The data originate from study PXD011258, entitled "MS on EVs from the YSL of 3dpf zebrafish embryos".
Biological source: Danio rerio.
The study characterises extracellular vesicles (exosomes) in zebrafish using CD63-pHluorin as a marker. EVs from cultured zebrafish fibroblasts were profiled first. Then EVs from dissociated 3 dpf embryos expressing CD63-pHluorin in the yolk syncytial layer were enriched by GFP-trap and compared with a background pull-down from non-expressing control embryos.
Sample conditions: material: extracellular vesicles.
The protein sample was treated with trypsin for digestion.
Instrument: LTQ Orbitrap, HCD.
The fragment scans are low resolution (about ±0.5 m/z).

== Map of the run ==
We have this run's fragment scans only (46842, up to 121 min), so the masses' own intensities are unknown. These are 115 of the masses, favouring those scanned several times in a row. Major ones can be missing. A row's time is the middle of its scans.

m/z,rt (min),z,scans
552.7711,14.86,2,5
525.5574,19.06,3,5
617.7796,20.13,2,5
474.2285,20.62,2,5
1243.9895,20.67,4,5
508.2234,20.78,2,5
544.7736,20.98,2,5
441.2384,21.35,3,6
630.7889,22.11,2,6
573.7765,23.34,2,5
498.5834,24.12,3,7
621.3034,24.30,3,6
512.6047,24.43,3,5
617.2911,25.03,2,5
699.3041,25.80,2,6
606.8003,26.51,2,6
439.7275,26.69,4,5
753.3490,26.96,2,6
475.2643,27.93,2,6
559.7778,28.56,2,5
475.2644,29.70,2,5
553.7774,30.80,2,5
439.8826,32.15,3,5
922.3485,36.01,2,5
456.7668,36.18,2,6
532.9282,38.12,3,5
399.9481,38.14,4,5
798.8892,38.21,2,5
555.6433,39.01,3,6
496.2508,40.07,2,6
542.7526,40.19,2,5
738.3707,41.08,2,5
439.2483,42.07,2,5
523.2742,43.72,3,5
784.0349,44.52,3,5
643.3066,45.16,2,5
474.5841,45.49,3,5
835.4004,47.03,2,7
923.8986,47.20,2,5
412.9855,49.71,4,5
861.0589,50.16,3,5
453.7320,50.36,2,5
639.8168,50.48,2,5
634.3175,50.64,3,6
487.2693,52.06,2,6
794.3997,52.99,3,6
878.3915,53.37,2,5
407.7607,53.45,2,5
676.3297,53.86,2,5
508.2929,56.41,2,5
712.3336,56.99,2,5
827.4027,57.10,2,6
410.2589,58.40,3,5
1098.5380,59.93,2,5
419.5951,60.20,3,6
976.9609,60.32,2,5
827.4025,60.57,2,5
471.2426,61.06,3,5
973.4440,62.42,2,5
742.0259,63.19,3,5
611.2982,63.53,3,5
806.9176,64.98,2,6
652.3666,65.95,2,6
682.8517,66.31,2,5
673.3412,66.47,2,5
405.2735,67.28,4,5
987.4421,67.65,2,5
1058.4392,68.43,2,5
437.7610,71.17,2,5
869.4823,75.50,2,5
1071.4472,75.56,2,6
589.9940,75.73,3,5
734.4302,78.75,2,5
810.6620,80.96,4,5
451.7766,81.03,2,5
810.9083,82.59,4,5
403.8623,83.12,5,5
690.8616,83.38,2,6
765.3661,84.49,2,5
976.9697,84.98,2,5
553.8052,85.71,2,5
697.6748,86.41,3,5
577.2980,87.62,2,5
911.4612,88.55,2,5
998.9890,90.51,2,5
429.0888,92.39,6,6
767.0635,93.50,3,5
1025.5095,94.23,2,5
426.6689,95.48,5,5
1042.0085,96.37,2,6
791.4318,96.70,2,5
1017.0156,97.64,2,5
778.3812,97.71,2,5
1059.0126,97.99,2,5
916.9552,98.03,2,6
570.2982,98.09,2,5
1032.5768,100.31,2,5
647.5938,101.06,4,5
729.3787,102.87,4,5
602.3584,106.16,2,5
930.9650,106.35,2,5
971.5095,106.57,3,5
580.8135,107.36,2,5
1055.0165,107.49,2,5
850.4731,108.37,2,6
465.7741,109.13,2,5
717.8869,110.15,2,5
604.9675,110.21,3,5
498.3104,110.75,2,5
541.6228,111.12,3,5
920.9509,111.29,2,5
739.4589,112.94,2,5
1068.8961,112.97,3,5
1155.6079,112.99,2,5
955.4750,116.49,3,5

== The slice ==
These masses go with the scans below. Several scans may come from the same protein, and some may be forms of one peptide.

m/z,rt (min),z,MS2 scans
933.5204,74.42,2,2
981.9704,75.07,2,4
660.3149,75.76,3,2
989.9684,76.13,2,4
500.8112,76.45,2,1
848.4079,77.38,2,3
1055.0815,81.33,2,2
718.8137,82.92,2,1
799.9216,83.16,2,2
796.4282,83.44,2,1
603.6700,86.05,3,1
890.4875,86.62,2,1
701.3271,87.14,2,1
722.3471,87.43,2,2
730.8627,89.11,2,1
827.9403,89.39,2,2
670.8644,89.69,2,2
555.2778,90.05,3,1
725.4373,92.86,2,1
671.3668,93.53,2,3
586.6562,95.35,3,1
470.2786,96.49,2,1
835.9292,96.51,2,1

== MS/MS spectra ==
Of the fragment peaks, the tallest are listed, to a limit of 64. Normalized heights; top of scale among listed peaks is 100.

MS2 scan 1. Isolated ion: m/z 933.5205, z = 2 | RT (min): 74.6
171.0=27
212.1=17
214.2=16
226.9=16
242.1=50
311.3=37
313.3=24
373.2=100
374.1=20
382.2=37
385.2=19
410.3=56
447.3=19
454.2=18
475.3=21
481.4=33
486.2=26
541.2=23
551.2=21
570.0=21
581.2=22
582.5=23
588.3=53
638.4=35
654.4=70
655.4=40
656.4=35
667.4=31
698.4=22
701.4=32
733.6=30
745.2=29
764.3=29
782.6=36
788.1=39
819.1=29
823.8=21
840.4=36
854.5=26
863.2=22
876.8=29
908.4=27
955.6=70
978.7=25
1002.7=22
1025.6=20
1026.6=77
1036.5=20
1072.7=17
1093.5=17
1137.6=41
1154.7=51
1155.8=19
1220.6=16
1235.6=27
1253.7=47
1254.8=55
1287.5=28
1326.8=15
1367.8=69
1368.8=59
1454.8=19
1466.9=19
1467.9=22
Peptide matches:
* VAAASVNVQATVTPALPEK, 99%
Source protein: a variant or close relative of Vitellogenin 1 (vtg1, Q1LWN2)
What each peak is:
171.0=27 b2
212.1=17 unknown
214.2=16 a3
226.9=16 unknown
242.1=50 b3
311.3=37 unknown
313.3=24 b4
373.2=100 y3
374.1=20 y3 M+1
382.2=37 b5-H2O
385.2=19 unknown
410.3=56 unknown
447.3=19 unknown
454.2=18 unknown
475.3=21 unknown
481.4=33 unknown
486.2=26 y4
541.2=23 unknown
551.2=21 unknown
570.0=21 unknown
581.2=22 unknown
582.5=23 unknown
588.3=53 unknown
638.4=35 unknown
654.4=70 y6
655.4=40 unknown
656.4=35 unknown
667.4=31 unknown
698.4=22 unknown
701.4=32 unknown
733.6=30 unknown
745.2=29 unknown
764.3=29 unknown
782.6=36 unknown
788.1=39 unknown
819.1=29 unknown
823.8=21 unknown
840.4=36 b9
854.5=26 y8
863.2=22 unknown
876.8=29 unknown
908.4=27 unknown
955.6=70 y9
978.7=25 unknown
1002.7=22 unknown
1025.6=20 unknown
1026.6=77 y10
1036.5=20 unknown
1072.7=17 unknown
1093.5=17 unknown
1137.6=41 unknown
1154.7=51 y11
1155.8=19 y11 M+1
1220.6=16 unknown
1235.6=27 unknown
1253.7=47 y12
1254.8=55 unknown
1287.5=28 unknown
1326.8=15 unknown
1367.8=69 y13
1368.8=59 y13 M+1
1454.8=19 unknown
1466.9=19 y14
1467.9=22 y14 M+1

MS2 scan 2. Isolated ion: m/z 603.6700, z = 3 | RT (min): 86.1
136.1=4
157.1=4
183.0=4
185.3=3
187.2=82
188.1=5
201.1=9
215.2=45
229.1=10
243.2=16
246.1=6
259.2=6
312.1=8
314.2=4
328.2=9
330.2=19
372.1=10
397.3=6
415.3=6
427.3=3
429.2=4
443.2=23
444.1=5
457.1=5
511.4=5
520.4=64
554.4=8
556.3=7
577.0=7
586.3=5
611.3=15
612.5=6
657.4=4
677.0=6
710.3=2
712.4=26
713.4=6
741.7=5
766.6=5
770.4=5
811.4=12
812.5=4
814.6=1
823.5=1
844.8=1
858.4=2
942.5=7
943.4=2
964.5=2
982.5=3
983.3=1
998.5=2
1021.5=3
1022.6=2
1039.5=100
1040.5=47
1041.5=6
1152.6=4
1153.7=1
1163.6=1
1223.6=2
Peptide matches:
* TIIEEAIPMVTGPK[Carbamidomethyl]PR, 65%
* another sequence or form, 35%
Source protein: a variant or close relative of Vitellogenin 1 (vtg1, Q1LWN2), if the peptide is right
What each peak is:
136.1=4 unknown
157.1=4 y1-H2O
183.0=4 unknown
185.3=3 unknown
187.2=82 a2
188.1=5 unknown
201.1=9 unknown
215.2=45 b2
229.1=10 y3++ or b4++
243.2=16 unknown
246.1=6 unknown
259.2=6 unknown
312.1=8 unknown
314.2=4 unknown
328.2=9 b3
330.2=19 unknown
372.1=10 unknown
397.3=6 unknown
415.3=6 unknown
427.3=3 unknown
429.2=4 unknown
443.2=23 unknown
444.1=5 unknown
457.1=5 unknown
511.4=5 unknown
520.4=64 y9++
554.4=8 y4
556.3=7 unknown
577.0=7 y10++
586.3=5 b5
611.3=15 y5
612.5=6 unknown
657.4=4 b6
677.0=6 unknown
710.3=2 unknown
712.4=26 y6
713.4=6 y6 M+1
741.7=5 unknown
766.6=5 unknown
770.4=5 b7
811.4=12 y7
812.5=4 y7 M+1
814.6=1 unknown
823.5=1 unknown
844.8=1 unknown
858.4=2 unknown
942.5=7 y8
943.4=2 y8 M+1
964.5=2 unknown
982.5=3 unknown
983.3=1 unknown
998.5=2 b9
1021.5=3 y9-H2O
1022.6=2 y9-H2O M+1
1039.5=100 y9
1040.5=47 y9 M+1
1041.5=6 unknown
1152.6=4 y10
1153.7=1 y10 M+1
1163.6=1 unknown
1223.6=2 y11

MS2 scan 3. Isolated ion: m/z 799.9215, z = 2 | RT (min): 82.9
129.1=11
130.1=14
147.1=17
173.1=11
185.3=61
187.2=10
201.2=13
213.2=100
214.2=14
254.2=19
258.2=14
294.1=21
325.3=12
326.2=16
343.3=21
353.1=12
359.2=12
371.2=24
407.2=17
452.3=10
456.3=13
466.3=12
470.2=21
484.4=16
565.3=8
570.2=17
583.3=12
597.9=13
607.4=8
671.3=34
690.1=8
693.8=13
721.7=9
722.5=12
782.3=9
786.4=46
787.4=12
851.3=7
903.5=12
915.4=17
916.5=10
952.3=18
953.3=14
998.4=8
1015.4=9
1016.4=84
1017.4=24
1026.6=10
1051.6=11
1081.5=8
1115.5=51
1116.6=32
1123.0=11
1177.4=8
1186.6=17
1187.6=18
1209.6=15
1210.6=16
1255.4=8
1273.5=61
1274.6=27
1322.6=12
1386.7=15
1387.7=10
Peptide matches:
* VLLSAVTEN[Deamidated]TYLM[Oxidation]K, 99%
Source protein: a variant or close relative of Vitellogenin 1 (vtg1, Q1LWN2)
What each peak is:
129.1=11 y1-H2O
130.1=14 y1-NH3
147.1=17 y1
173.1=11 unknown
185.3=61 a2
187.2=10 unknown
201.2=13 unknown
213.2=100 b2
214.2=14 unknown
254.2=19 unknown
258.2=14 unknown
294.1=21 y2
325.3=12 unknown
326.2=16 b3
343.3=21 unknown
353.1=12 unknown
359.2=12 unknown
371.2=24 unknown
407.2=17 y3
452.3=10 unknown
456.3=13 a5
466.3=12 b5-H2O
470.2=21 unknown
484.4=16 b5
565.3=8 unknown
570.2=17 y4
583.3=12 b6
597.9=13 unknown
607.4=8 unknown
671.3=34 y5
690.1=8 unknown
693.8=13 y12++
721.7=9 unknown
722.5=12 unknown
782.3=9 unknown
786.4=46 y6
787.4=12 y6 M+1
851.3=7 unknown
903.5=12 unknown
915.4=17 y7
916.5=10 y7 M+1
952.3=18 unknown
953.3=14 unknown
998.4=8 y8-H2O
1015.4=9 unknown
1016.4=84 y8
1017.4=24 y8 M+1
1026.6=10 unknown
1051.6=11 unknown
1081.5=8 unknown
1115.5=51 y9
1116.6=32 y9 M+1
1123.0=11 unknown
1177.4=8 unknown
1186.6=17 y10
1187.6=18 unknown
1209.6=15 unknown
1210.6=16 unknown
1255.4=8 y11-H2O
1273.5=61 y11
1274.6=27 y11 M+1
1322.6=12 unknown
1386.7=15 y12
1387.7=10 y12 M+1

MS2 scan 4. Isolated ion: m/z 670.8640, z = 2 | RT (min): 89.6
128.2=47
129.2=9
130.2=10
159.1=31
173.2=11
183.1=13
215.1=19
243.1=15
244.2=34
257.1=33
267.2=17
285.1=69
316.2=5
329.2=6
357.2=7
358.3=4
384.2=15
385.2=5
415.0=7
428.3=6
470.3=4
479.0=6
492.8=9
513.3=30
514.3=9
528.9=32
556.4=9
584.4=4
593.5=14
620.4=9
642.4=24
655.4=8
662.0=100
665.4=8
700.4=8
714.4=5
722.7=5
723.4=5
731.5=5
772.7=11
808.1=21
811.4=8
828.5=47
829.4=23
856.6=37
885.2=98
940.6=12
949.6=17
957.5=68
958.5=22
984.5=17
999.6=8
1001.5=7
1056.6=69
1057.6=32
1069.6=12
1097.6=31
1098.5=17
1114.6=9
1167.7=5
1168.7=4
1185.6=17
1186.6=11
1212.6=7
Peptide matches:
* [Acetyl]-LEVEWERLPK, 85%
* another sequence or form, 15%
Source protein: a variant or close relative of Vitellogenin 1 (vtg1, Q1LWN2)
What each peak is:
128.2=47 a1
129.2=9 unknown
130.2=10 unknown
159.1=31 immonium W
173.2=11 unknown
183.1=13 unknown
215.1=19 unknown
243.1=15 unknown
244.2=34 y2
257.1=33 a2
267.2=17 b2-H2O
285.1=69 b2
316.2=5 unknown
329.2=6 unknown
357.2=7 y3
358.3=4 unknown
384.2=15 b3
385.2=5 b3 M+1
415.0=7 y6++
428.3=6 unknown
470.3=4 y7-H2O++
479.0=6 unknown
492.8=9 b7++
513.3=30 y4
514.3=9 y4 M+1
528.9=32 y8++
556.4=9 unknown
584.4=4 y9-H2O++
593.5=14 y9++
620.4=9 unknown
642.4=24 y5
655.4=8 unknown
662.0=100 prec-H2O++
665.4=8 unknown
700.4=8 unknown
714.4=5 unknown
722.7=5 unknown
723.4=5 unknown
731.5=5 unknown
772.7=11 unknown
808.1=21 unknown
811.4=8 y6-NH3 or b6-NH3
828.5=47 y6
829.4=23 y6 M+1
856.6=37 unknown
885.2=98 unknown
940.6=12 y7-NH3
949.6=17 unknown
957.5=68 y7
958.5=22 y7 M+1
984.5=17 b7
999.6=8 unknown
1001.5=7 unknown
1056.6=69 y8
1057.6=32 y8 M+1
1069.6=12 a8
1097.6=31 b8
1098.5=17 b8 M+1
1114.6=9 unknown
1167.7=5 y9-H2O
1168.7=4 unknown
1185.6=17 y9
1186.6=11 y9 M+1
1212.6=7 unknown

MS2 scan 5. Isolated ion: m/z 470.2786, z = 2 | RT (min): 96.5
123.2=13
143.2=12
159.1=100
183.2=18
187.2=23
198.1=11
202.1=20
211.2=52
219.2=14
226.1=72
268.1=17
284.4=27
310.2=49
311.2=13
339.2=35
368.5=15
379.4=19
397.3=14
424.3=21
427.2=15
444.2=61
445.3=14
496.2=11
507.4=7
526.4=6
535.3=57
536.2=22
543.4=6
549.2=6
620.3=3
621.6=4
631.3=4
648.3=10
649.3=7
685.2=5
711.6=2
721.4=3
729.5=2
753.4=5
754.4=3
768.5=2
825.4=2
Peptide matches:
* SVPLVPQLS, 98%
Source protein: a variant or close relative of Vitellogenin 1 (vtg1, Q1LWN2)
What each peak is:
123.2=13 unknown
143.2=12 unknown
159.1=100 a2
183.2=18 unknown
187.2=23 b2
198.1=11 unknown
202.1=20 y2-NH3
211.2=52 unknown
219.2=14 y2
226.1=72 unknown
268.1=17 unknown
284.4=27 b3
310.2=49 unknown
311.2=13 unknown
339.2=35 unknown
368.5=15 unknown
379.4=19 unknown
397.3=14 b4
424.3=21 unknown
427.2=15 y4-NH3
444.2=61 y4
445.3=14 y4 M+1
496.2=11 b5
507.4=7 unknown
526.4=6 y5-NH3
535.3=57 unknown
536.2=22 unknown
543.4=6 y5
549.2=6 unknown
620.3=3 unknown
621.6=4 unknown
631.3=4 unknown
648.3=10 unknown
649.3=7 unknown
685.2=5 unknown
711.6=2 unknown
721.4=3 b7
729.5=2 unknown
753.4=5 y7
754.4=3 y7 M+1
768.5=2 unknown
825.4=2 unknown

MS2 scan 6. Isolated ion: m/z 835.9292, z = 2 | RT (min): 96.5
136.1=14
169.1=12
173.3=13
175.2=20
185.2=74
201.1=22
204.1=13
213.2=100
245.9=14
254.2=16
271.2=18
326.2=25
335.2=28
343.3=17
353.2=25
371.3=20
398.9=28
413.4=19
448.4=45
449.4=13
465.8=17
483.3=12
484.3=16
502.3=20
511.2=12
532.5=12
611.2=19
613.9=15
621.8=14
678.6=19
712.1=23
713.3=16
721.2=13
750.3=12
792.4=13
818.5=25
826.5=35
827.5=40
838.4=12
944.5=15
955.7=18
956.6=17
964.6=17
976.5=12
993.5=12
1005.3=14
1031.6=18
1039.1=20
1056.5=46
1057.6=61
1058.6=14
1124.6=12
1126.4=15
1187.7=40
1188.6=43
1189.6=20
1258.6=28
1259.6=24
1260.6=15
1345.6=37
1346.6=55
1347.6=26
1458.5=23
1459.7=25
Peptide matches:
* VLLSAMTENTYLMK[Carbamidomethyl], 50%
* VLLSAMTENTYLM[Carbamidomethyl]K, 25%
* another sequence or form, 25%
Source protein: a variant or close relative of Vitellogenin 1 (vtg1, Q1LWN2), if the peptide is right
What each peak is (best match):
136.1=14 immonium Y
169.1=12 unknown
173.3=13 unknown
175.2=20 unknown
185.2=74 a2
201.1=22 unknown
204.1=13 y1
213.2=100 b2
245.9=14 unknown
254.2=16 unknown
271.2=18 unknown
326.2=25 b3
335.2=28 y2
343.3=17 unknown
353.2=25 unknown
371.3=20 unknown
398.9=28 unknown
413.4=19 b4
448.4=45 y3
449.4=13 y3 M+1
465.8=17 unknown
483.3=12 unknown
484.3=16 b5
502.3=20 unknown
511.2=12 unknown
532.5=12 unknown
611.2=19 y4
613.9=15 unknown
621.8=14 unknown
678.6=19 unknown
712.1=23 unknown
713.3=16 unknown
721.2=13 unknown
750.3=12 unknown
792.4=13 unknown
818.5=25 unknown
826.5=35 y6
827.5=40 unknown
838.4=12 unknown
944.5=15 unknown
955.7=18 unknown
956.6=17 unknown
964.6=17 unknown
976.5=12 unknown
993.5=12 unknown
1005.3=14 unknown
1031.6=18 unknown
1039.1=20 unknown
1056.5=46 y8
1057.6=61 unknown
1058.6=14 unknown
1124.6=12 unknown
1126.4=15 unknown
1187.7=40 y9
1188.6=43 unknown
1189.6=20 unknown
1258.6=28 y10
1259.6=24 y10 M+1
1260.6=15 unknown
1345.6=37 y11
1346.6=55 unknown
1347.6=26 unknown
1458.5=23 unknown
1459.7=25 unknown

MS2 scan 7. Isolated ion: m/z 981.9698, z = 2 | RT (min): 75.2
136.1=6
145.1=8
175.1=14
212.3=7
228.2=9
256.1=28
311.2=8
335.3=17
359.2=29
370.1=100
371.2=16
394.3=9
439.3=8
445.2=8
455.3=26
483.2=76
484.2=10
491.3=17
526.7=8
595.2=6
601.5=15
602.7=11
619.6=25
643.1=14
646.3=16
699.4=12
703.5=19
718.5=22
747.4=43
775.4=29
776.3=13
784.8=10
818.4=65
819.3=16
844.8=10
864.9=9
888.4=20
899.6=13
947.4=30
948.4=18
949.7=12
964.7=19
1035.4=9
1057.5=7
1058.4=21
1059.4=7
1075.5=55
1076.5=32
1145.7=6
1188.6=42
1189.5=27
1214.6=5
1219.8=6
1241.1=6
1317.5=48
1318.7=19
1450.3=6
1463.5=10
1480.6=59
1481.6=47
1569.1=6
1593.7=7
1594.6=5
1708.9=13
Peptide matches:
* [Delta:H(2)C(2)]-TQNIYELQEAGAQGVC[Carbamidomethyl]R, 90%
Source protein: a variant or close relative of Vitellogenin 1 (vtg1, Q1LWN2)
What each peak is:
136.1=6 immonium Y
145.1=8 unknown
175.1=14 y1
212.3=7 unknown
228.2=9 a2
256.1=28 b2
311.2=8 unknown
335.3=17 y2
359.2=29 unknown
370.1=100 b3
371.2=16 b3 M+1
394.3=9 unknown
439.3=8 unknown
445.2=8 unknown
455.3=26 a4
483.2=76 b4
484.2=10 b4 M+1
491.3=17 y4
526.7=8 unknown
595.2=6 y11++
601.5=15 unknown
602.7=11 unknown
619.6=25 unknown
643.1=14 unknown
646.3=16 b5
699.4=12 unknown
703.5=19 unknown
718.5=22 unknown
747.4=43 y7
775.4=29 b6
776.3=13 b6 M+1
784.8=10 unknown
818.4=65 y8
819.3=16 y8 M+1
844.8=10 unknown
864.9=9 unknown
888.4=20 b7
899.6=13 unknown
947.4=30 y9
948.4=18 y9 M+1
949.7=12 unknown
964.7=19 unknown
1035.4=9 unknown
1057.5=7 y10-H2O
1058.4=21 y10-NH3
1059.4=7 y10-NH3 M+1
1075.5=55 y10
1076.5=32 y10 M+1
1145.7=6 b9
1188.6=42 y11
1189.5=27 y11 M+1
1214.6=5 unknown
1219.8=6 unknown
1241.1=6 unknown
1317.5=48 y12
1318.7=19 y12 M+1
1450.3=6 unknown
1463.5=10 unknown
1480.6=59 y13
1481.6=47 y13 M+1
1569.1=6 unknown
1593.7=7 y14
1594.6=5 y14 M+1
1708.9=13 unknown

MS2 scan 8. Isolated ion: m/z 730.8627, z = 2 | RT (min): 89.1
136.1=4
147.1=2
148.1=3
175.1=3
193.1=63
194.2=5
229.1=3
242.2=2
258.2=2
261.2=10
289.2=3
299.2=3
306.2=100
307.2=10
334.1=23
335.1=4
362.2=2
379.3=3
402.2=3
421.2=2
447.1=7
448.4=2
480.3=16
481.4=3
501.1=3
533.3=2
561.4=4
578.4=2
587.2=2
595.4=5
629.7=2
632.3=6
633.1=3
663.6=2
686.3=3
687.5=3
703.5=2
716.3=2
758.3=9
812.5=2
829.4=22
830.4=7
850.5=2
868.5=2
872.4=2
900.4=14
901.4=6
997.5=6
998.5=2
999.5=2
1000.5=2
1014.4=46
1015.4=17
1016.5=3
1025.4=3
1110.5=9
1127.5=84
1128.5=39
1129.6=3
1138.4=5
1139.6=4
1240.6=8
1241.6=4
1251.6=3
Peptide matches:
* [Carbamidomethyl]-YILNAAYDTGFR, 85%
* another sequence or form, 15%
Source protein: a variant or close relative of Vitellogenin 1 (vtg1, Q1LWN2)
What each peak is:
136.1=4 immonium Y
147.1=2 unknown
148.1=3 unknown
175.1=3 y1
193.1=63 a1
194.2=5 unknown
229.1=3 unknown
242.2=2 unknown
258.2=2 unknown
261.2=10 unknown
289.2=3 unknown
299.2=3 unknown
306.2=100 a2
307.2=10 unknown
334.1=23 b2
335.1=4 unknown
362.2=2 y3-NH3
379.3=3 y3
402.2=3 unknown
421.2=2 unknown
447.1=7 b3
448.4=2 unknown
480.3=16 y4
481.4=3 y4 M+1
501.1=3 unknown
533.3=2 a4
561.4=4 b4
578.4=2 unknown
587.2=2 unknown
595.4=5 y5
629.7=2 unknown
632.3=6 b5
633.1=3 b5 M+1
663.6=2 unknown
686.3=3 b6-NH3
687.5=3 unknown
703.5=2 unknown
716.3=2 unknown
758.3=9 y6
812.5=2 unknown
829.4=22 y7
830.4=7 y7 M+1
850.5=2 unknown
868.5=2 unknown
872.4=2 unknown
900.4=14 y8
901.4=6 y8 M+1
997.5=6 y9-NH3
998.5=2 y9-NH3 M+1
999.5=2 unknown
1000.5=2 unknown
1014.4=46 y9
1015.4=17 y9 M+1
1016.5=3 unknown
1025.4=3 unknown
1110.5=9 y10-NH3
1127.5=84 y10
1128.5=39 y10 M+1
1129.6=3 unknown
1138.4=5 unknown
1139.6=4 unknown
1240.6=8 y11
1241.6=4 y11 M+1
1251.6=3 unknown

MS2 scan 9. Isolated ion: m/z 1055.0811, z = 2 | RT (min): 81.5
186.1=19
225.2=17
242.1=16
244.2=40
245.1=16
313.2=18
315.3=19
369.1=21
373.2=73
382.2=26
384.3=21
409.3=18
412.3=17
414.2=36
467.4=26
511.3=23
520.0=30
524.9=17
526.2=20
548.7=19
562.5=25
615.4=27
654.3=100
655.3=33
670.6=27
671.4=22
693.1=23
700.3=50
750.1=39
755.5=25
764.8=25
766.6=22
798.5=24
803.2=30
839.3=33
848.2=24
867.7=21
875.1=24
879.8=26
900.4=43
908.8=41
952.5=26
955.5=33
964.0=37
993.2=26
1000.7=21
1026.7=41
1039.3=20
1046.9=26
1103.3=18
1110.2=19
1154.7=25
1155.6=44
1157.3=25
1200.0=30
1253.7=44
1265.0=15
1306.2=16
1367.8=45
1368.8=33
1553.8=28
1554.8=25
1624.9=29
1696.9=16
Against scan 1, this peptide measures about 243.12 Da heavier. Recurring here: scan 1's y3, y6, y10, y12 and y13. Moved by the same mass: scan 1's b2 to 414.2 (b5 here).
Peptide matches:
* TAAVAAASVNVQATVTPALPEK, 99%
Source protein: a variant or close relative of Vitellogenin 1 (vtg1, Q1LWN2)
What each peak is:
186.1=19 unknown
225.2=17 unknown
242.1=16 unknown
244.2=40 b3
245.1=16 unknown
313.2=18 unknown
315.3=19 a4
369.1=21 unknown
373.2=73 y3
382.2=26 unknown
384.3=21 unknown
409.3=18 unknown
412.3=17 unknown
414.2=36 b5
467.4=26 unknown
511.3=23 unknown
520.0=30 unknown
524.9=17 unknown
526.2=20 unknown
548.7=19 unknown
562.5=25 unknown
615.4=27 a8
654.3=100 y6
655.3=33 y6 M+1
670.6=27 unknown
671.4=22 unknown
693.1=23 unknown
700.3=50 unknown
750.1=39 unknown
755.5=25 y7
764.8=25 unknown
766.6=22 unknown
798.5=24 unknown
803.2=30 unknown
839.3=33 unknown
848.2=24 unknown
867.7=21 unknown
875.1=24 y18-H2O++
879.8=26 unknown
900.4=43 unknown
908.8=41 unknown
952.5=26 unknown
955.5=33 b11 or y9
964.0=37 unknown
993.2=26 unknown
1000.7=21 unknown
1026.7=41 y10
1039.3=20 unknown
1046.9=26 unknown
1103.3=18 unknown
1110.2=19 unknown
1154.7=25 y11 or b13
1155.6=44 unknown
1157.3=25 unknown
1200.0=30 unknown
1253.7=44 y12
1265.0=15 unknown
1306.2=16 unknown
1367.8=45 y13
1368.8=33 y13 M+1
1553.8=28 y15
1554.8=25 y15 M+1
1624.9=29 y16
1696.9=16 unknown

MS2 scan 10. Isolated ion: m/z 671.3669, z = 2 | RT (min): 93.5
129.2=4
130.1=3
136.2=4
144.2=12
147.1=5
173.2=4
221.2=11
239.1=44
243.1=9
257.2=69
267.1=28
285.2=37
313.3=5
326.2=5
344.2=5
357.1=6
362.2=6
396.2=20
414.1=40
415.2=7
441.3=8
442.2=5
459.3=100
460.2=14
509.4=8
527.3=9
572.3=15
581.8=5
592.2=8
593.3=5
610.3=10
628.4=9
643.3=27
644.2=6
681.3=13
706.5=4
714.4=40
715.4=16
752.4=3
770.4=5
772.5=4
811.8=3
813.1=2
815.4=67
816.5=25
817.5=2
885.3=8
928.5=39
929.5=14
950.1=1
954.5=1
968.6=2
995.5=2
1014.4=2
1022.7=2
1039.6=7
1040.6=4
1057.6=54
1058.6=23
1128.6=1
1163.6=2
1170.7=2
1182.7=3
Peptide matches:
* [Acetyl]-EIELTAALPSQK, 80%
* another sequence or form, 20%
Source protein: a variant or close relative of Vitellogenin 1 (vtg1, Q1LWN2), if the peptide is right
What each peak is:
129.2=4 unknown
130.1=3 unknown
136.2=4 unknown
144.2=12 a1
147.1=5 y1
173.2=4 unknown
221.2=11 unknown
239.1=44 unknown
243.1=9 unknown
257.2=69 a2 or y2-H2O
267.1=28 b2-H2O
285.2=37 b2
313.3=5 y6-H2O++
326.2=5 unknown
344.2=5 y3-H2O
357.1=6 unknown
362.2=6 y3
396.2=20 b3-H2O
414.1=40 b3
415.2=7 b3 M+1
441.3=8 y4-H2O
442.2=5 unknown
459.3=100 y4
460.2=14 y4 M+1
509.4=8 unknown
527.3=9 b4
572.3=15 y5
581.8=5 unknown
592.2=8 unknown
593.3=5 unknown
610.3=10 b5-H2O
628.4=9 b5
643.3=27 y6
644.2=6 y6 M+1
681.3=13 b6-H2O
706.5=4 unknown
714.4=40 y7
715.4=16 y7 M+1
752.4=3 b7-H2O
770.4=5 b7
772.5=4 unknown
811.8=3 unknown
813.1=2 unknown
815.4=67 y8
816.5=25 y8 M+1
817.5=2 unknown
885.3=8 unknown
928.5=39 y9
929.5=14 y9 M+1
950.1=1 unknown
954.5=1 unknown
968.6=2 unknown
995.5=2 unknown
1014.4=2 unknown
1022.7=2 unknown
1039.6=7 unknown
1040.6=4 unknown
1057.6=54 y10
1058.6=23 y10 M+1
1128.6=1 unknown
1163.6=2 unknown
1170.7=2 unknown
1182.7=3 unknown

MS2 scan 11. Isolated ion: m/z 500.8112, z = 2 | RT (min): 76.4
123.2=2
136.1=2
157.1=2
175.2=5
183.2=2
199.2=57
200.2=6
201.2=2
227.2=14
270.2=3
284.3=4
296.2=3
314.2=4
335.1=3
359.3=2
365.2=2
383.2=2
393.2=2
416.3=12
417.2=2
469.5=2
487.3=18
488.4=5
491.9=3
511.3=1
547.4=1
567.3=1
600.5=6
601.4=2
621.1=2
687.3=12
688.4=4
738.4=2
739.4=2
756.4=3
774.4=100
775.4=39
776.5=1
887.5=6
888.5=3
Peptide matches:
* LISSLAGALR, 99%
Source protein: a variant or close relative of Vitellogenin 1 (vtg1, Q1LWN2)
What each peak is:
123.2=2 unknown
136.1=2 unknown
157.1=2 y1-H2O
175.2=5 y1
183.2=2 unknown
199.2=57 a2
200.2=6 unknown
201.2=2 unknown
227.2=14 b2
270.2=3 y2-H2O
284.3=4 unknown
296.2=3 b3-H2O
314.2=4 b3
335.1=3 y7-H2O++
359.3=2 y3
365.2=2 unknown
383.2=2 b4-H2O
393.2=2 unknown
416.3=12 y4
417.2=2 y4 M+1
469.5=2 unknown
487.3=18 y5
488.4=5 y5 M+1
491.9=3 prec-H2O++
511.3=1 unknown
547.4=1 unknown
567.3=1 b6-H2O
600.5=6 y6
601.4=2 y6 M+1
621.1=2 unknown
687.3=12 y7
688.4=4 y7 M+1
738.4=2 unknown
739.4=2 unknown
756.4=3 y8-H2O
774.4=100 y8
775.4=39 y8 M+1
776.5=1 unknown
887.5=6 y9
888.5=3 y9 M+1

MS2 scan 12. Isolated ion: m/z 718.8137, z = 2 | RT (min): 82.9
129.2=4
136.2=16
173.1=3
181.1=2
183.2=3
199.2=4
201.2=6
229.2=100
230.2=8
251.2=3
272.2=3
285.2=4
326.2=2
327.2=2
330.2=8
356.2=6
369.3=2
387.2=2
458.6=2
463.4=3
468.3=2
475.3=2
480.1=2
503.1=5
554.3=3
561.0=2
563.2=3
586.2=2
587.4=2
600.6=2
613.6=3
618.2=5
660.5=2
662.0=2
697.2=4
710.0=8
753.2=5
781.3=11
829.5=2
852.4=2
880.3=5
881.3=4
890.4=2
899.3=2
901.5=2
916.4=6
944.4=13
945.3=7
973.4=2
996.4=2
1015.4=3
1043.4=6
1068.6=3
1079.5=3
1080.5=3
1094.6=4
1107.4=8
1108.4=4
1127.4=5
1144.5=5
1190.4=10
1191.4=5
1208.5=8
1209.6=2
Peptide matches:
* AFHM[Oxidation]DYYYTPL, 99%
Source protein: a variant or close relative of Vitellogenin 1 (vtg1, Q1LWN2)
What each peak is:
129.2=4 unknown
136.2=16 immonium Y
173.1=3 unknown
181.1=2 unknown
183.2=3 unknown
199.2=4 unknown
201.2=6 b2-H2O
229.2=100 y2
230.2=8 unknown
251.2=3 unknown
272.2=3 unknown
285.2=4 unknown
326.2=2 unknown
327.2=2 unknown
330.2=8 y3
356.2=6 b3
369.3=2 unknown
387.2=2 unknown
458.6=2 unknown
463.4=3 unknown
468.3=2 unknown
475.3=2 unknown
480.1=2 unknown
503.1=5 b4
554.3=3 unknown
561.0=2 unknown
563.2=3 unknown
586.2=2 unknown
587.4=2 unknown
600.6=2 unknown
613.6=3 unknown
618.2=5 b5
660.5=2 unknown
662.0=2 unknown
697.2=4 unknown
710.0=8 prec-H2O++
753.2=5 unknown
781.3=11 b6
829.5=2 unknown
852.4=2 unknown
880.3=5 unknown
881.3=4 unknown
890.4=2 unknown
899.3=2 unknown
901.5=2 unknown
916.4=6 unknown
944.4=13 b7
945.3=7 b7 M+1
973.4=2 unknown
996.4=2 unknown
1015.4=3 unknown
1043.4=6 unknown
1068.6=3 unknown
1079.5=3 unknown
1080.5=3 unknown
1094.6=4 unknown
1107.4=8 b8
1108.4=4 b8 M+1
1127.4=5 unknown
1144.5=5 unknown
1190.4=10 b9-H2O
1191.4=5 b9-H2O M+1
1208.5=8 b9
1209.6=2 b9 M+1

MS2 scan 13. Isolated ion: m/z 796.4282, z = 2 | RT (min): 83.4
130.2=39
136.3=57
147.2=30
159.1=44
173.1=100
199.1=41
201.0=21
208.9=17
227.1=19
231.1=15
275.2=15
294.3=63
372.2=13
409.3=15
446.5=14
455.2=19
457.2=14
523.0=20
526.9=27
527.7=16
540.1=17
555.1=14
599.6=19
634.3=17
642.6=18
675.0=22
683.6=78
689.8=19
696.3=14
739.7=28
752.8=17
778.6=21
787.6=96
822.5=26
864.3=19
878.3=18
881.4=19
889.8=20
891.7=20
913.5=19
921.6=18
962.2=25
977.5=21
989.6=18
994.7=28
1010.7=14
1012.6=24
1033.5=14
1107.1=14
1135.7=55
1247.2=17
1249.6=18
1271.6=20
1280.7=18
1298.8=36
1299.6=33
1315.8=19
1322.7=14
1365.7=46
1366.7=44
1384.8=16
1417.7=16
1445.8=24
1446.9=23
Peptide matches:
* [Acetyl]-ALPTDRPLASAYFK, 85%
* another sequence or form, 15%
Source protein: a variant or close relative of Vitellogenin 1 (vtg1, Q1LWN2)
What each peak is:
130.2=39 unknown
136.3=57 immonium Y
147.2=30 y1
159.1=44 unknown
173.1=100 unknown
199.1=41 a2
201.0=21 unknown
208.9=17 unknown
227.1=19 b2
231.1=15 unknown
275.2=15 unknown
294.3=63 y2
372.2=13 unknown
409.3=15 unknown
446.5=14 unknown
455.2=19 unknown
457.2=14 y3
523.0=20 unknown
526.9=27 y9++
527.7=16 unknown
540.1=17 unknown
555.1=14 unknown
599.6=19 unknown
634.3=17 unknown
642.6=18 unknown
675.0=22 unknown
683.6=78 y12++
689.8=19 unknown
696.3=14 b6
739.7=28 unknown
752.8=17 unknown
778.6=21 unknown
787.6=96 prec-H2O++
822.5=26 unknown
864.3=19 unknown
878.3=18 unknown
881.4=19 unknown
889.8=20 unknown
891.7=20 unknown
913.5=19 unknown
921.6=18 unknown
962.2=25 unknown
977.5=21 b9
989.6=18 unknown
994.7=28 unknown
1010.7=14 unknown
1012.6=24 unknown
1033.5=14 unknown
1107.1=14 unknown
1135.7=55 b11
1247.2=17 unknown
1249.6=18 unknown
1271.6=20 unknown
1280.7=18 b12-H2O
1298.8=36 b12
1299.6=33 b12 M+1
1315.8=19 unknown
1322.7=14 unknown
1365.7=46 y12
1366.7=44 y12 M+1
1384.8=16 unknown
1417.7=16 unknown
1445.8=24 b13
1446.9=23 b13 M+1

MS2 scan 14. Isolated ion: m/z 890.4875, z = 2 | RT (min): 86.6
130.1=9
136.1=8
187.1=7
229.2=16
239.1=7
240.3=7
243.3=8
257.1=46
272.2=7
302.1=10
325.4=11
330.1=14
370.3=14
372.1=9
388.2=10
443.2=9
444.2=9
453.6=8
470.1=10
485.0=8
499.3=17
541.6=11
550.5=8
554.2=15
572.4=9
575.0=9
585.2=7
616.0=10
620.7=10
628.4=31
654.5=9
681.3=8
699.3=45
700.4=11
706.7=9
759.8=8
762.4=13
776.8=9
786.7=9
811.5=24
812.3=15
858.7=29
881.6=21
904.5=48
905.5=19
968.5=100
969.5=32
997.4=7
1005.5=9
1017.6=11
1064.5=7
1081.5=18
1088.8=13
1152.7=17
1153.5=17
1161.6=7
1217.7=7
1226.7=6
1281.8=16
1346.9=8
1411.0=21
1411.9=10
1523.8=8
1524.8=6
Peptide matches:
* [Acetyl]-TIIEEAIPMVSGPKPR, 90%
Source protein: a variant or close relative of Vitellogenin 1 (vtg1, Q1LWN2)
What each peak is:
130.1=9 unknown
136.1=8 unknown
187.1=7 unknown
229.2=16 a2
239.1=7 b2-H2O
240.3=7 unknown
243.3=8 unknown
257.1=46 b2
272.2=7 y2
302.1=10 unknown
325.4=11 unknown
330.1=14 unknown
370.3=14 b3
372.1=9 unknown
388.2=10 unknown
443.2=9 unknown
444.2=9 unknown
453.6=8 unknown
470.1=10 unknown
485.0=8 y9++
499.3=17 b4
541.6=11 y10++
550.5=8 unknown
554.2=15 y5
572.4=9 unknown
575.0=9 unknown
585.2=7 unknown
616.0=10 unknown
620.7=10 unknown
628.4=31 b5
654.5=9 unknown
681.3=8 b6-H2O
699.3=45 b6
700.4=11 b6 M+1
706.7=9 unknown
759.8=8 unknown
762.4=13 y14++
776.8=9 unknown
786.7=9 unknown
811.5=24 unknown
812.3=15 unknown
858.7=29 unknown
881.6=21 prec-H2O++
904.5=48 unknown
905.5=19 unknown
968.5=100 y9
969.5=32 y9 M+1
997.4=7 unknown
1005.5=9 unknown
1017.6=11 unknown
1064.5=7 y10-NH3
1081.5=18 y10
1088.8=13 unknown
1152.7=17 y11
1153.5=17 unknown
1161.6=7 unknown
1217.7=7 unknown
1226.7=6 b11
1281.8=16 y12
1346.9=8 unknown
1411.0=21 y13
1411.9=10 y13 M+1
1523.8=8 y14
1524.8=6 y14 M+1

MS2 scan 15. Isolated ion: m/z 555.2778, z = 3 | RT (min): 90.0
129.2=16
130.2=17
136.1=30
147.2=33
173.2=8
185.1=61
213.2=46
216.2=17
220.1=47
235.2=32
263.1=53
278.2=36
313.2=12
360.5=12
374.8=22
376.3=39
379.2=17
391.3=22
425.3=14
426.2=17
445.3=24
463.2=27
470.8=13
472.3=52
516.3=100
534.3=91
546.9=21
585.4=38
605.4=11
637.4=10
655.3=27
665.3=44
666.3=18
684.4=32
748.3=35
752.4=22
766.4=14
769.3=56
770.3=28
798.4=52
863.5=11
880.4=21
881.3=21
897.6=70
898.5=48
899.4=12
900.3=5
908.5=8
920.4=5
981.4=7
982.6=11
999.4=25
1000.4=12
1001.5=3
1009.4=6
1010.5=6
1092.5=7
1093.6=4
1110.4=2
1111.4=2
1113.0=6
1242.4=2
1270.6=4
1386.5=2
Peptide matches:
* [Delta:H(2)C(2)]-VHLSAMTENTYLMK, 90%
Source protein: a variant or close relative of Vitellogenin 1 (vtg1, Q1LWN2)
What each peak is:
129.2=16 unknown
130.2=17 y1-NH3
136.1=30 immonium Y
147.2=33 y1
173.2=8 unknown
185.1=61 unknown
213.2=46 unknown
216.2=17 unknown
220.1=47 unknown
235.2=32 a2
263.1=53 b2
278.2=36 y2
313.2=12 unknown
360.5=12 unknown
374.8=22 b7-H2O++
376.3=39 b3
379.2=17 unknown
391.3=22 y3
425.3=14 unknown
426.2=17 unknown
445.3=24 b4-H2O
463.2=27 b4
470.8=13 unknown
472.3=52 unknown
516.3=100 b5-H2O
534.3=91 b5
546.9=21 b10-H2O++
585.4=38 unknown
605.4=11 unknown
637.4=10 unknown
655.3=27 y5
665.3=44 b6
666.3=18 b6 M+1
684.4=32 unknown
748.3=35 b7-H2O
752.4=22 y6-NH3
766.4=14 b7
769.3=56 y6
770.3=28 y6 M+1
798.4=52 unknown
863.5=11 unknown
880.4=21 y7-H2O
881.3=21 unknown
897.6=70 unknown
898.5=48 unknown
899.4=12 unknown
900.3=5 unknown
908.5=8 unknown
920.4=5 unknown
981.4=7 unknown
982.6=11 unknown
999.4=25 y8
1000.4=12 y8 M+1
1001.5=3 unknown
1009.4=6 b9
1010.5=6 unknown
1092.5=7 b10-H2O
1093.6=4 b10-H2O M+1
1110.4=2 b10
1111.4=2 unknown
1113.0=6 unknown
1242.4=2 unknown
1270.6=4 y11-H2O
1386.5=2 unknown

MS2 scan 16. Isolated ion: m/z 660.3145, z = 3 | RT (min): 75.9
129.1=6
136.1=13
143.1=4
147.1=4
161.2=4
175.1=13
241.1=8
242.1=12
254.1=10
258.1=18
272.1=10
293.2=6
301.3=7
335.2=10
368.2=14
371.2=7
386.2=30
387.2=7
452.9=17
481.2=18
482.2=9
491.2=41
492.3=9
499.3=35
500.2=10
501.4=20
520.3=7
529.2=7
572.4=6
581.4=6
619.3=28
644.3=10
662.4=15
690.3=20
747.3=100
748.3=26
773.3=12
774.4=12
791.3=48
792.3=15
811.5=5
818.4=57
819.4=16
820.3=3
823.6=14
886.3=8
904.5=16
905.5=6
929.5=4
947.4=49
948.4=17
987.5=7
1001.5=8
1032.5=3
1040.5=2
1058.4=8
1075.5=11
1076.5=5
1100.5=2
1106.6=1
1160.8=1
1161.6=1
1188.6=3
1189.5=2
Against scan 7, this peptide measures about 16.00 Da heavier. The peaks in common include that scan's y1, y2, y4, y7, y8, y9, y10 and y11. Moved by the same mass: that scan's b2 to 272.1, b3 to 386.2, b4 to 499.3, b5 to 662.4, b6 to 791.3.
Peptide matches:
* [Acetyl]-TQNIYELQEAGAQGVC[Carbamidomethyl]R, 70%
* another sequence or form, 30%
Source protein: a variant or close relative of Vitellogenin 1 (vtg1, Q1LWN2), if the peptide is right
What each peak is:
129.1=6 unknown
136.1=13 immonium Y
143.1=4 unknown
147.1=4 unknown
161.2=4 unknown
175.1=13 y1
241.1=8 unknown
242.1=12 unknown
254.1=10 b2-H2O
258.1=18 unknown
272.1=10 b2
293.2=6 unknown
301.3=7 unknown
335.2=10 y2
368.2=14 b3-H2O
371.2=7 unknown
386.2=30 b3
387.2=7 b3 M+1
452.9=17 b7++
481.2=18 b4-H2O
482.2=9 unknown
491.2=41 y4
492.3=9 y4 M+1
499.3=35 b4
500.2=10 b4 M+1
501.4=20 unknown
520.3=7 unknown
529.2=7 unknown
572.4=6 b9-H2O++
581.4=6 b9++
619.3=28 y5
644.3=10 b5-H2O
662.4=15 b5
690.3=20 y6
747.3=100 y7
748.3=26 y7 M+1
773.3=12 b6-H2O or b14++
774.4=12 unknown
791.3=48 b6
792.3=15 b6 M+1
811.5=5 unknown
818.4=57 y8
819.4=16 y8 M+1
820.3=3 unknown
823.6=14 unknown
886.3=8 b7-H2O
904.5=16 b7
905.5=6 b7 M+1
929.5=4 y9-H2O
947.4=49 y9
948.4=17 y9 M+1
987.5=7 unknown
1001.5=8 unknown
1032.5=3 b8
1040.5=2 unknown
1058.4=8 unknown
1075.5=11 y10
1076.5=5 y10 M+1
1100.5=2 unknown
1106.6=1 unknown
1160.8=1 unknown
1161.6=1 b9
1188.6=3 y11
1189.5=2 y11 M+1

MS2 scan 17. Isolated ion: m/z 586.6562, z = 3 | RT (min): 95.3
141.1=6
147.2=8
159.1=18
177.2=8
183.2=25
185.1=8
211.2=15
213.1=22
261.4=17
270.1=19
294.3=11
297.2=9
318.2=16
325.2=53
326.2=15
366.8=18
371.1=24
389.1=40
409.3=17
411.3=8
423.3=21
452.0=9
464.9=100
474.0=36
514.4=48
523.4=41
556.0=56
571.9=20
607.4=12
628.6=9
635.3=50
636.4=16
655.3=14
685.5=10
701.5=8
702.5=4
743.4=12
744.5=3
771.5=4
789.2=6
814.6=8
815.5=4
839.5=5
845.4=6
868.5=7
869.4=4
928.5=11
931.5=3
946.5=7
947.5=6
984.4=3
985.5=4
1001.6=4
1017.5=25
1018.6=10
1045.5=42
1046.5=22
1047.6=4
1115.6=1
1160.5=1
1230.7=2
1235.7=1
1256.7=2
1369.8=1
Peptide matches:
* RDIHLPITVPINPDGT, 99%
Source protein: a variant or close relative of Vitellogenin 1 (vtg1, Q1LWN2)
What each peak is:
141.1=6 unknown
147.2=8 unknown
159.1=18 y2-H2O
177.2=8 y2
183.2=25 unknown
185.1=8 unknown
211.2=15 unknown
213.1=22 unknown
261.4=17 unknown
270.1=19 unknown
294.3=11 unknown
297.2=9 unknown
318.2=16 b5++
325.2=53 unknown
326.2=15 unknown
366.8=18 b6++
371.1=24 y4-H2O
389.1=40 y4
409.3=17 unknown
411.3=8 unknown
423.3=21 b7++
452.0=9 unknown
464.9=100 b8-H2O++
474.0=36 b8++
514.4=48 b9-H2O++
523.4=41 b9++
556.0=56 unknown
571.9=20 b10++
607.4=12 a5
628.6=9 b11++
635.3=50 b5
636.4=16 b5 M+1
655.3=14 unknown
685.5=10 b12++
701.5=8 unknown
702.5=4 unknown
743.4=12 unknown
744.5=3 unknown
771.5=4 unknown
789.2=6 unknown
814.6=8 unknown
815.5=4 unknown
839.5=5 unknown
845.4=6 b7
868.5=7 unknown
869.4=4 unknown
928.5=11 b8-H2O
931.5=3 unknown
946.5=7 b8
947.5=6 unknown
984.4=3 unknown
985.5=4 unknown
1001.6=4 unknown
1017.5=25 unknown
1018.6=10 unknown
1045.5=42 b9
1046.5=22 b9 M+1
1047.6=4 unknown
1115.6=1 unknown
1160.5=1 unknown
1230.7=2 unknown
1235.7=1 unknown
1256.7=2 unknown
1369.8=1 b12

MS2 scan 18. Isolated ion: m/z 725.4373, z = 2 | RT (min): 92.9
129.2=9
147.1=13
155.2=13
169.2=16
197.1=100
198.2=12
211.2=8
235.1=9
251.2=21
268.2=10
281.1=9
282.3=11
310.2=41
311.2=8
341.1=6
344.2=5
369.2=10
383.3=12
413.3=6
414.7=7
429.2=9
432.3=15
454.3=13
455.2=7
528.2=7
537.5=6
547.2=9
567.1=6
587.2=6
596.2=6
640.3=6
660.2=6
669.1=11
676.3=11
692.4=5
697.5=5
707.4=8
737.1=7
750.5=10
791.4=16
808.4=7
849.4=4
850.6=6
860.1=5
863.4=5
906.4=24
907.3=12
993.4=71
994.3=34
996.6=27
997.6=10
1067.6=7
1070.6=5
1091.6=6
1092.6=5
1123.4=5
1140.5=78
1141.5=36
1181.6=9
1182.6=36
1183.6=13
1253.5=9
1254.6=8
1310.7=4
Peptide matches:
* [Delta:H(2)C(2)]-IKDAPAQIVEVLK, 80%
* another sequence or form, 20%
Source protein: a variant or close relative of Vitellogenin 1 (vtg1, Q1LWN2), if the peptide is right
What each peak is:
129.2=9 y1-H2O
147.1=13 y1
155.2=13 unknown
169.2=16 unknown
197.1=100 unknown
198.2=12 unknown
211.2=8 unknown
235.1=9 unknown
251.2=21 b2-NH3
268.2=10 b2
281.1=9 unknown
282.3=11 unknown
310.2=41 unknown
311.2=8 unknown
341.1=6 unknown
344.2=5 unknown
369.2=10 unknown
383.3=12 b3
413.3=6 unknown
414.7=7 y7++
429.2=9 unknown
432.3=15 b8++
454.3=13 b4
455.2=7 unknown
528.2=7 unknown
537.5=6 unknown
547.2=9 unknown
567.1=6 unknown
587.2=6 unknown
596.2=6 unknown
640.3=6 unknown
660.2=6 unknown
669.1=11 unknown
676.3=11 unknown
692.4=5 unknown
697.5=5 unknown
707.4=8 unknown
737.1=7 unknown
750.5=10 b7
791.4=16 unknown
808.4=7 unknown
849.4=4 unknown
850.6=6 unknown
860.1=5 unknown
863.4=5 b8
906.4=24 unknown
907.3=12 unknown
993.4=71 unknown
994.3=34 unknown
996.6=27 y9
997.6=10 y9 M+1
1067.6=7 y10
1070.6=5 unknown
1091.6=6 b10
1092.6=5 b10 M+1
1123.4=5 unknown
1140.5=78 unknown
1141.5=36 unknown
1181.6=9 unknown
1182.6=36 y11
1183.6=13 y11 M+1
1253.5=9 unknown
1254.6=8 unknown
1310.7=4 y12

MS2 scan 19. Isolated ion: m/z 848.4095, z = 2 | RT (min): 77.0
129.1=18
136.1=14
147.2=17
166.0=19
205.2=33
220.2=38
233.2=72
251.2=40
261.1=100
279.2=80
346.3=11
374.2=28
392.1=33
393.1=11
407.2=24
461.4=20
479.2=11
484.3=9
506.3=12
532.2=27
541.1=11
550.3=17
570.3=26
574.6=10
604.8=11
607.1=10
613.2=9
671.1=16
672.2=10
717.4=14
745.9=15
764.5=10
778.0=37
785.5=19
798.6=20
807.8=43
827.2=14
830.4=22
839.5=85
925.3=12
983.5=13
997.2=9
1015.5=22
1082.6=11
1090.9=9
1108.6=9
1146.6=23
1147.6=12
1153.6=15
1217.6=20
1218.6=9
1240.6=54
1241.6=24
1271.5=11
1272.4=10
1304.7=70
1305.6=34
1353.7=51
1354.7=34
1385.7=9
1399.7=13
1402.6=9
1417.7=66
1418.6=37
Peptide matches:
* [Acetyl]-VHLSAMTENTYLM[Oxidation]K, 65%
* another sequence or form, 35%
Source protein: a variant or close relative of Vitellogenin 1 (vtg1, Q1LWN2), if the peptide is right
What each peak is:
129.1=18 y1-H2O
136.1=14 immonium Y
147.2=17 y1
166.0=19 unknown
205.2=33 unknown
220.2=38 unknown
233.2=72 unknown
251.2=40 a2
261.1=100 b2-H2O
279.2=80 b2
346.3=11 unknown
374.2=28 b3-H2O
392.1=33 b3
393.1=11 b3 M+1
407.2=24 y3
461.4=20 b4-H2O
479.2=11 b4
484.3=9 unknown
506.3=12 unknown
532.2=27 b5-H2O
541.1=11 unknown
550.3=17 b5
570.3=26 y4
574.6=10 unknown
604.8=11 unknown
607.1=10 unknown
613.2=9 unknown
671.1=16 unknown
672.2=10 unknown
717.4=14 unknown
745.9=15 unknown
764.5=10 unknown
778.0=37 y13++
785.5=19 y6
798.6=20 unknown
807.8=43 unknown
827.2=14 unknown
830.4=22 unknown
839.5=85 prec-H2O++
925.3=12 unknown
983.5=13 unknown
997.2=9 unknown
1015.5=22 y8
1082.6=11 unknown
1090.9=9 unknown
1108.6=9 b10-H2O
1146.6=23 y9
1147.6=12 y9 M+1
1153.6=15 unknown
1217.6=20 y10
1218.6=9 y10 M+1
1240.6=54 unknown
1241.6=24 unknown
1271.5=11 b11-H2O
1272.4=10 b11-H2O M+1
1304.7=70 y11
1305.6=34 y11 M+1
1353.7=51 unknown
1354.7=34 unknown
1385.7=9 b12-NH3
1399.7=13 y12-H2O
1402.6=9 b12
1417.7=66 y12
1418.6=37 y12 M+1

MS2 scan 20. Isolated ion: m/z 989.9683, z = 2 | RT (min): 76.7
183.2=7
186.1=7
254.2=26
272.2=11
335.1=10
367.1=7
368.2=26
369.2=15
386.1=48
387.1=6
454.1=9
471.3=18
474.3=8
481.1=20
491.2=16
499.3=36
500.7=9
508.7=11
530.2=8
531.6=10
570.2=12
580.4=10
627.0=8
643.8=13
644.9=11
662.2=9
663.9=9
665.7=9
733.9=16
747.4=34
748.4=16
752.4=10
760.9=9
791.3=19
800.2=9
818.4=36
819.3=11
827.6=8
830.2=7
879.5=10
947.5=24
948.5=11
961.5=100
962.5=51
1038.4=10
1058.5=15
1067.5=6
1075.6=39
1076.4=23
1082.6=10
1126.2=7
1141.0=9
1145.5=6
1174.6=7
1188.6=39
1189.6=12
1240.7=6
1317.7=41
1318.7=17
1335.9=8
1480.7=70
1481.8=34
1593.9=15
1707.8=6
Against scan 7, this peptide measures about 16.00 Da heavier. The peaks in common include that scan's y7, y8, y9, y10, y11, y12, y13 and y14. Moved by the same mass: that scan's b2 to 272.2, b3 to 386.1, b4 to 499.3, b5 to 662.2, b6 to 791.3.
Peptide matches:
* [Acetyl]-TQNIYELQEAGAQGVC[Carbamidomethyl]R, 85%
* another sequence or form, 15%
Source protein: a variant or close relative of Vitellogenin 1 (vtg1, Q1LWN2)
What each peak is:
183.2=7 unknown
186.1=7 unknown
254.2=26 b2-H2O
272.2=11 b2
335.1=10 y2
367.1=7 unknown
368.2=26 b3-H2O
369.2=15 unknown
386.1=48 b3
387.1=6 b3 M+1
454.1=9 unknown
471.3=18 a4
474.3=8 unknown
481.1=20 b4-H2O
491.2=16 y4
499.3=36 b4
500.7=9 unknown
508.7=11 unknown
530.2=8 unknown
531.6=10 unknown
570.2=12 unknown
580.4=10 unknown
627.0=8 unknown
643.8=13 unknown
644.9=11 unknown
662.2=9 b5
663.9=9 unknown
665.7=9 unknown
733.9=16 unknown
747.4=34 y7
748.4=16 y7 M+1
752.4=10 unknown
760.9=9 unknown
791.3=19 b6
800.2=9 unknown
818.4=36 y8
819.3=11 y8 M+1
827.6=8 unknown
830.2=7 unknown
879.5=10 unknown
947.5=24 y9
948.5=11 y9 M+1
961.5=100 unknown
962.5=51 unknown
1038.4=10 unknown
1058.5=15 y10-NH3
1067.5=6 unknown
1075.6=39 y10
1076.4=23 y10 M+1
1082.6=10 unknown
1126.2=7 unknown
1141.0=9 unknown
1145.5=6 unknown
1174.6=7 unknown
1188.6=39 y11
1189.6=12 y11 M+1
1240.7=6 unknown
1317.7=41 y12
1318.7=17 y12 M+1
1335.9=8 unknown
1480.7=70 y13
1481.8=34 y13 M+1
1593.9=15 y14
1707.8=6 y15

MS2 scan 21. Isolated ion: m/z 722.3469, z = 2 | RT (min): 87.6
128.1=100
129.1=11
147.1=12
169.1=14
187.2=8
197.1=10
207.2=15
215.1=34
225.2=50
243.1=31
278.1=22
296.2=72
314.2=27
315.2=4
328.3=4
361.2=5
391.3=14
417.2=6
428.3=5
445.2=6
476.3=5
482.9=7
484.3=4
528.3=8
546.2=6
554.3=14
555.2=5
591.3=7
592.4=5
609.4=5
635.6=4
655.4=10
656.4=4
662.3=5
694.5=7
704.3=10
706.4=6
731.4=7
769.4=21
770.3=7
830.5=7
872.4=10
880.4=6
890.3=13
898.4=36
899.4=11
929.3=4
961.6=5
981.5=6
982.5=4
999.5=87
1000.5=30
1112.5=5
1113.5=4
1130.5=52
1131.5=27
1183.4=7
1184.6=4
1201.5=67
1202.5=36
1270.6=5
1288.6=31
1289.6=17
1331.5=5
Against scan 15, this peptide measures about 220.13 Da lighter. Recurring here: that scan's y1, y2, y3, y5, y6 and y8. Shifted by that mass: that scan's b4 to 243.1 (b2 here), b5 to 314.2 (b3 here), b6 to 445.2 (b4 here), b7 to 546.2 (b5 here), b10 to 890.3 (b8 here).
Peptide matches:
* [Acetyl]-LSAMTENTYLMK, 85%
* another sequence or form, 15%
Source protein: a variant or close relative of Vitellogenin 1 (vtg1, Q1LWN2)
What each peak is:
128.1=100 a1
129.1=11 unknown
147.1=12 y1
169.1=14 unknown
187.2=8 unknown
197.1=10 unknown
207.2=15 unknown
215.1=34 a2
225.2=50 b2-H2O
243.1=31 b2
278.1=22 y2
296.2=72 b3-H2O
314.2=27 b3
315.2=4 unknown
328.3=4 unknown
361.2=5 unknown
391.3=14 y3
417.2=6 a4
428.3=5 unknown
445.2=6 b4
476.3=5 unknown
482.9=7 unknown
484.3=4 unknown
528.3=8 b5-H2O
546.2=6 b5
554.3=14 y4
555.2=5 y4 M+1
591.3=7 unknown
592.4=5 unknown
609.4=5 unknown
635.6=4 unknown
655.4=10 y5
656.4=4 y5 M+1
662.3=5 unknown
694.5=7 unknown
704.3=10 unknown
706.4=6 unknown
731.4=7 unknown
769.4=21 y6
770.3=7 y6 M+1
830.5=7 unknown
872.4=10 b8-H2O
880.4=6 y7-H2O
890.3=13 b8
898.4=36 y7
899.4=11 y7 M+1
929.3=4 unknown
961.6=5 unknown
981.5=6 y8-H2O
982.5=4 unknown
999.5=87 y8
1000.5=30 y8 M+1
1112.5=5 y9-H2O
1113.5=4 unknown
1130.5=52 y9
1131.5=27 y9 M+1
1183.4=7 y10-H2O
1184.6=4 unknown
1201.5=67 y10
1202.5=36 y10 M+1
1270.6=5 y11-H2O
1288.6=31 y11
1289.6=17 y11 M+1
1331.5=5 unknown

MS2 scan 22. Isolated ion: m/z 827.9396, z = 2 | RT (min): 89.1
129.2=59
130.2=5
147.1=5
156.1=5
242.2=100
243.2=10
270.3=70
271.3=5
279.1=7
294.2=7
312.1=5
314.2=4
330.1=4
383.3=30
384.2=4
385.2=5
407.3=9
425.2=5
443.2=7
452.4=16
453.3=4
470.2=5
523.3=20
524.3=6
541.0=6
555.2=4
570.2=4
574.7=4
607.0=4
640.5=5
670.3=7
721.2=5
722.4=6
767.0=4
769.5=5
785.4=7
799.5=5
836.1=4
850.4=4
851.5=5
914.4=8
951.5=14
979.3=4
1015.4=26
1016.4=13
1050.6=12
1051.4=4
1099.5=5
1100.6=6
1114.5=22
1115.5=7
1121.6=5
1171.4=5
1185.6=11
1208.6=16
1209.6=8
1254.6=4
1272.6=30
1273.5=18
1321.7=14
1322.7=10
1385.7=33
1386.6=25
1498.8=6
Compared with scan 3, this peptide measures about 56.04 Da heavier. Shared peaks include scan 3's y1, y2, y3 and y4.
Peptide matches:
* [Carbamidomethyl]-VLLSAVTENTYLM[Oxidation]K, 80%
* another sequence or form, 20%
Source protein: a variant or close relative of Vitellogenin 1 (vtg1, Q1LWN2), if the peptide is right
What each peak is:
129.2=59 a1
130.2=5 unknown
147.1=5 y1
156.1=5 unknown
242.2=100 a2
243.2=10 unknown
270.3=70 b2
271.3=5 unknown
279.1=7 unknown
294.2=7 y2
312.1=5 unknown
314.2=4 unknown
330.1=4 unknown
383.3=30 b3
384.2=4 b3 M+1
385.2=5 unknown
407.3=9 y3
425.2=5 unknown
443.2=7 unknown
452.4=16 b4-H2O
453.3=4 unknown
470.2=5 b4
523.3=20 b5-H2O
524.3=6 unknown
541.0=6 unknown
555.2=4 unknown
570.2=4 y4
574.7=4 unknown
607.0=4 unknown
640.5=5 b6
670.3=7 unknown
721.2=5 unknown
722.4=6 unknown
767.0=4 unknown
769.5=5 unknown
785.4=7 y6
799.5=5 unknown
836.1=4 unknown
850.4=4 unknown
851.5=5 unknown
914.4=8 y7
951.5=14 unknown
979.3=4 unknown
1015.4=26 y8
1016.4=13 y8 M+1
1050.6=12 unknown
1051.4=4 unknown
1099.5=5 unknown
1100.6=6 unknown
1114.5=22 y9
1115.5=7 y9 M+1
1121.6=5 unknown
1171.4=5 unknown
1185.6=11 y10
1208.6=16 unknown
1209.6=8 unknown
1254.6=4 y11-H2O
1272.6=30 y11
1273.5=18 y11 M+1
1321.7=14 unknown
1322.7=10 unknown
1385.7=33 y12
1386.6=25 y12 M+1
1498.8=6 y13

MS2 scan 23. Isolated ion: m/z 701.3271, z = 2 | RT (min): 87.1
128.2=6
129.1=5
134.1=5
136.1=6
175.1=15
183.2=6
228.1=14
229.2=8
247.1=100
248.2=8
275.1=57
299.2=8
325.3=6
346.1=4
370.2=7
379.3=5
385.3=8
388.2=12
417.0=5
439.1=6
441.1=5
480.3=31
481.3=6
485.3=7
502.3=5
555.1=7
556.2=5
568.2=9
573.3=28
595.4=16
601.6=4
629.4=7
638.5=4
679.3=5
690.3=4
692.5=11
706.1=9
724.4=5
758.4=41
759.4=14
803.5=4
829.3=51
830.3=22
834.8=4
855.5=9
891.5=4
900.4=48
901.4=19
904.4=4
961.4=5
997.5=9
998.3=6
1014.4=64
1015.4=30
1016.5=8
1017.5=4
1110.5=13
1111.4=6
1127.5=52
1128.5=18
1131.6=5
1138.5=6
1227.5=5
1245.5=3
Peptide matches: not identified

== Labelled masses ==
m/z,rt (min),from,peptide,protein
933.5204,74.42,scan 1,VAAASVNVQATVTPALPEK,a variant or close relative of vtg1
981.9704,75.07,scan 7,[Delta:H(2)C(2)]-TQNIYELQEAGAQGVC[Carbamidomethyl]R,a variant or close relative of vtg1
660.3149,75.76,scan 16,[Acetyl]-TQNIYELQEAGAQGVC[Carbamidomethyl]R (uncertain),"a variant or close relative of vtg1, if the peptide is right"
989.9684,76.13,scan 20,[Acetyl]-TQNIYELQEAGAQGVC[Carbamidomethyl]R,a variant or close relative of vtg1
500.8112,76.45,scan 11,LISSLAGALR,a variant or close relative of vtg1
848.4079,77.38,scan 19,[Acetyl]-VHLSAMTENTYLM[Oxidation]K (uncertain),"a variant or close relative of vtg1, if the peptide is right"
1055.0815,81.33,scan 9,TAAVAAASVNVQATVTPALPEK,a variant or close relative of vtg1
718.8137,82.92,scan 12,AFHM[Oxidation]DYYYTPL,a variant or close relative of vtg1
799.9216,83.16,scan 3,VLLSAVTEN[Deamidated]TYLM[Oxidation]K,a variant or close relative of vtg1
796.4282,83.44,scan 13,[Acetyl]-ALPTDRPLASAYFK,a variant or close relative of vtg1
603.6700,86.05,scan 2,TIIEEAIPMVTGPK[Carbamidomethyl]PR (uncertain),"a variant or close relative of vtg1, if the peptide is right"
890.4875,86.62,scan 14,[Acetyl]-TIIEEAIPMVSGPKPR,a variant or close relative of vtg1
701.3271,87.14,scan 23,unknown,-
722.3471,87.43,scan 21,[Acetyl]-LSAMTENTYLMK,a variant or close relative of vtg1
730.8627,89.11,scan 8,[Carbamidomethyl]-YILNAAYDTGFR,a variant or close relative of vtg1
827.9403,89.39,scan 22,[Carbamidomethyl]-VLLSAVTENTYLM[Oxidation]K (uncertain),"a variant or close relative of vtg1, if the peptide is right"
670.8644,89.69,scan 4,[Acetyl]-LEVEWERLPK,a variant or close relative of vtg1
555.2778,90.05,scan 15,[Delta:H(2)C(2)]-VHLSAMTENTYLMK,a variant or close relative of vtg1
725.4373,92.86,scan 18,[Delta:H(2)C(2)]-IKDAPAQIVEVLK (uncertain),"a variant or close relative of vtg1, if the peptide is right"
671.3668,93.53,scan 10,[Acetyl]-EIELTAALPSQK (uncertain),"a variant or close relative of vtg1, if the peptide is right"
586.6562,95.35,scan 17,RDIHLPITVPINPDGT,a variant or close relative of vtg1
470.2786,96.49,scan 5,SVPLVPQLS,a variant or close relative of vtg1
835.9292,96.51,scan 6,VLLSAMTENTYLMK[Carbamidomethyl] (only a guess),"a variant or close relative of vtg1, if the peptide is right"

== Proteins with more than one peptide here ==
- Scans 1, 3, 4, 5, 7, 8, 9, 11, 12, 13, 14, 15, 17, 20 and 21: 14 peptides of Vitellogenin 1 (vtg1, Q1LWN2) or of its close relatives. Scans 2, 6, 10, 16, 18, 19 and 22 may belong here too.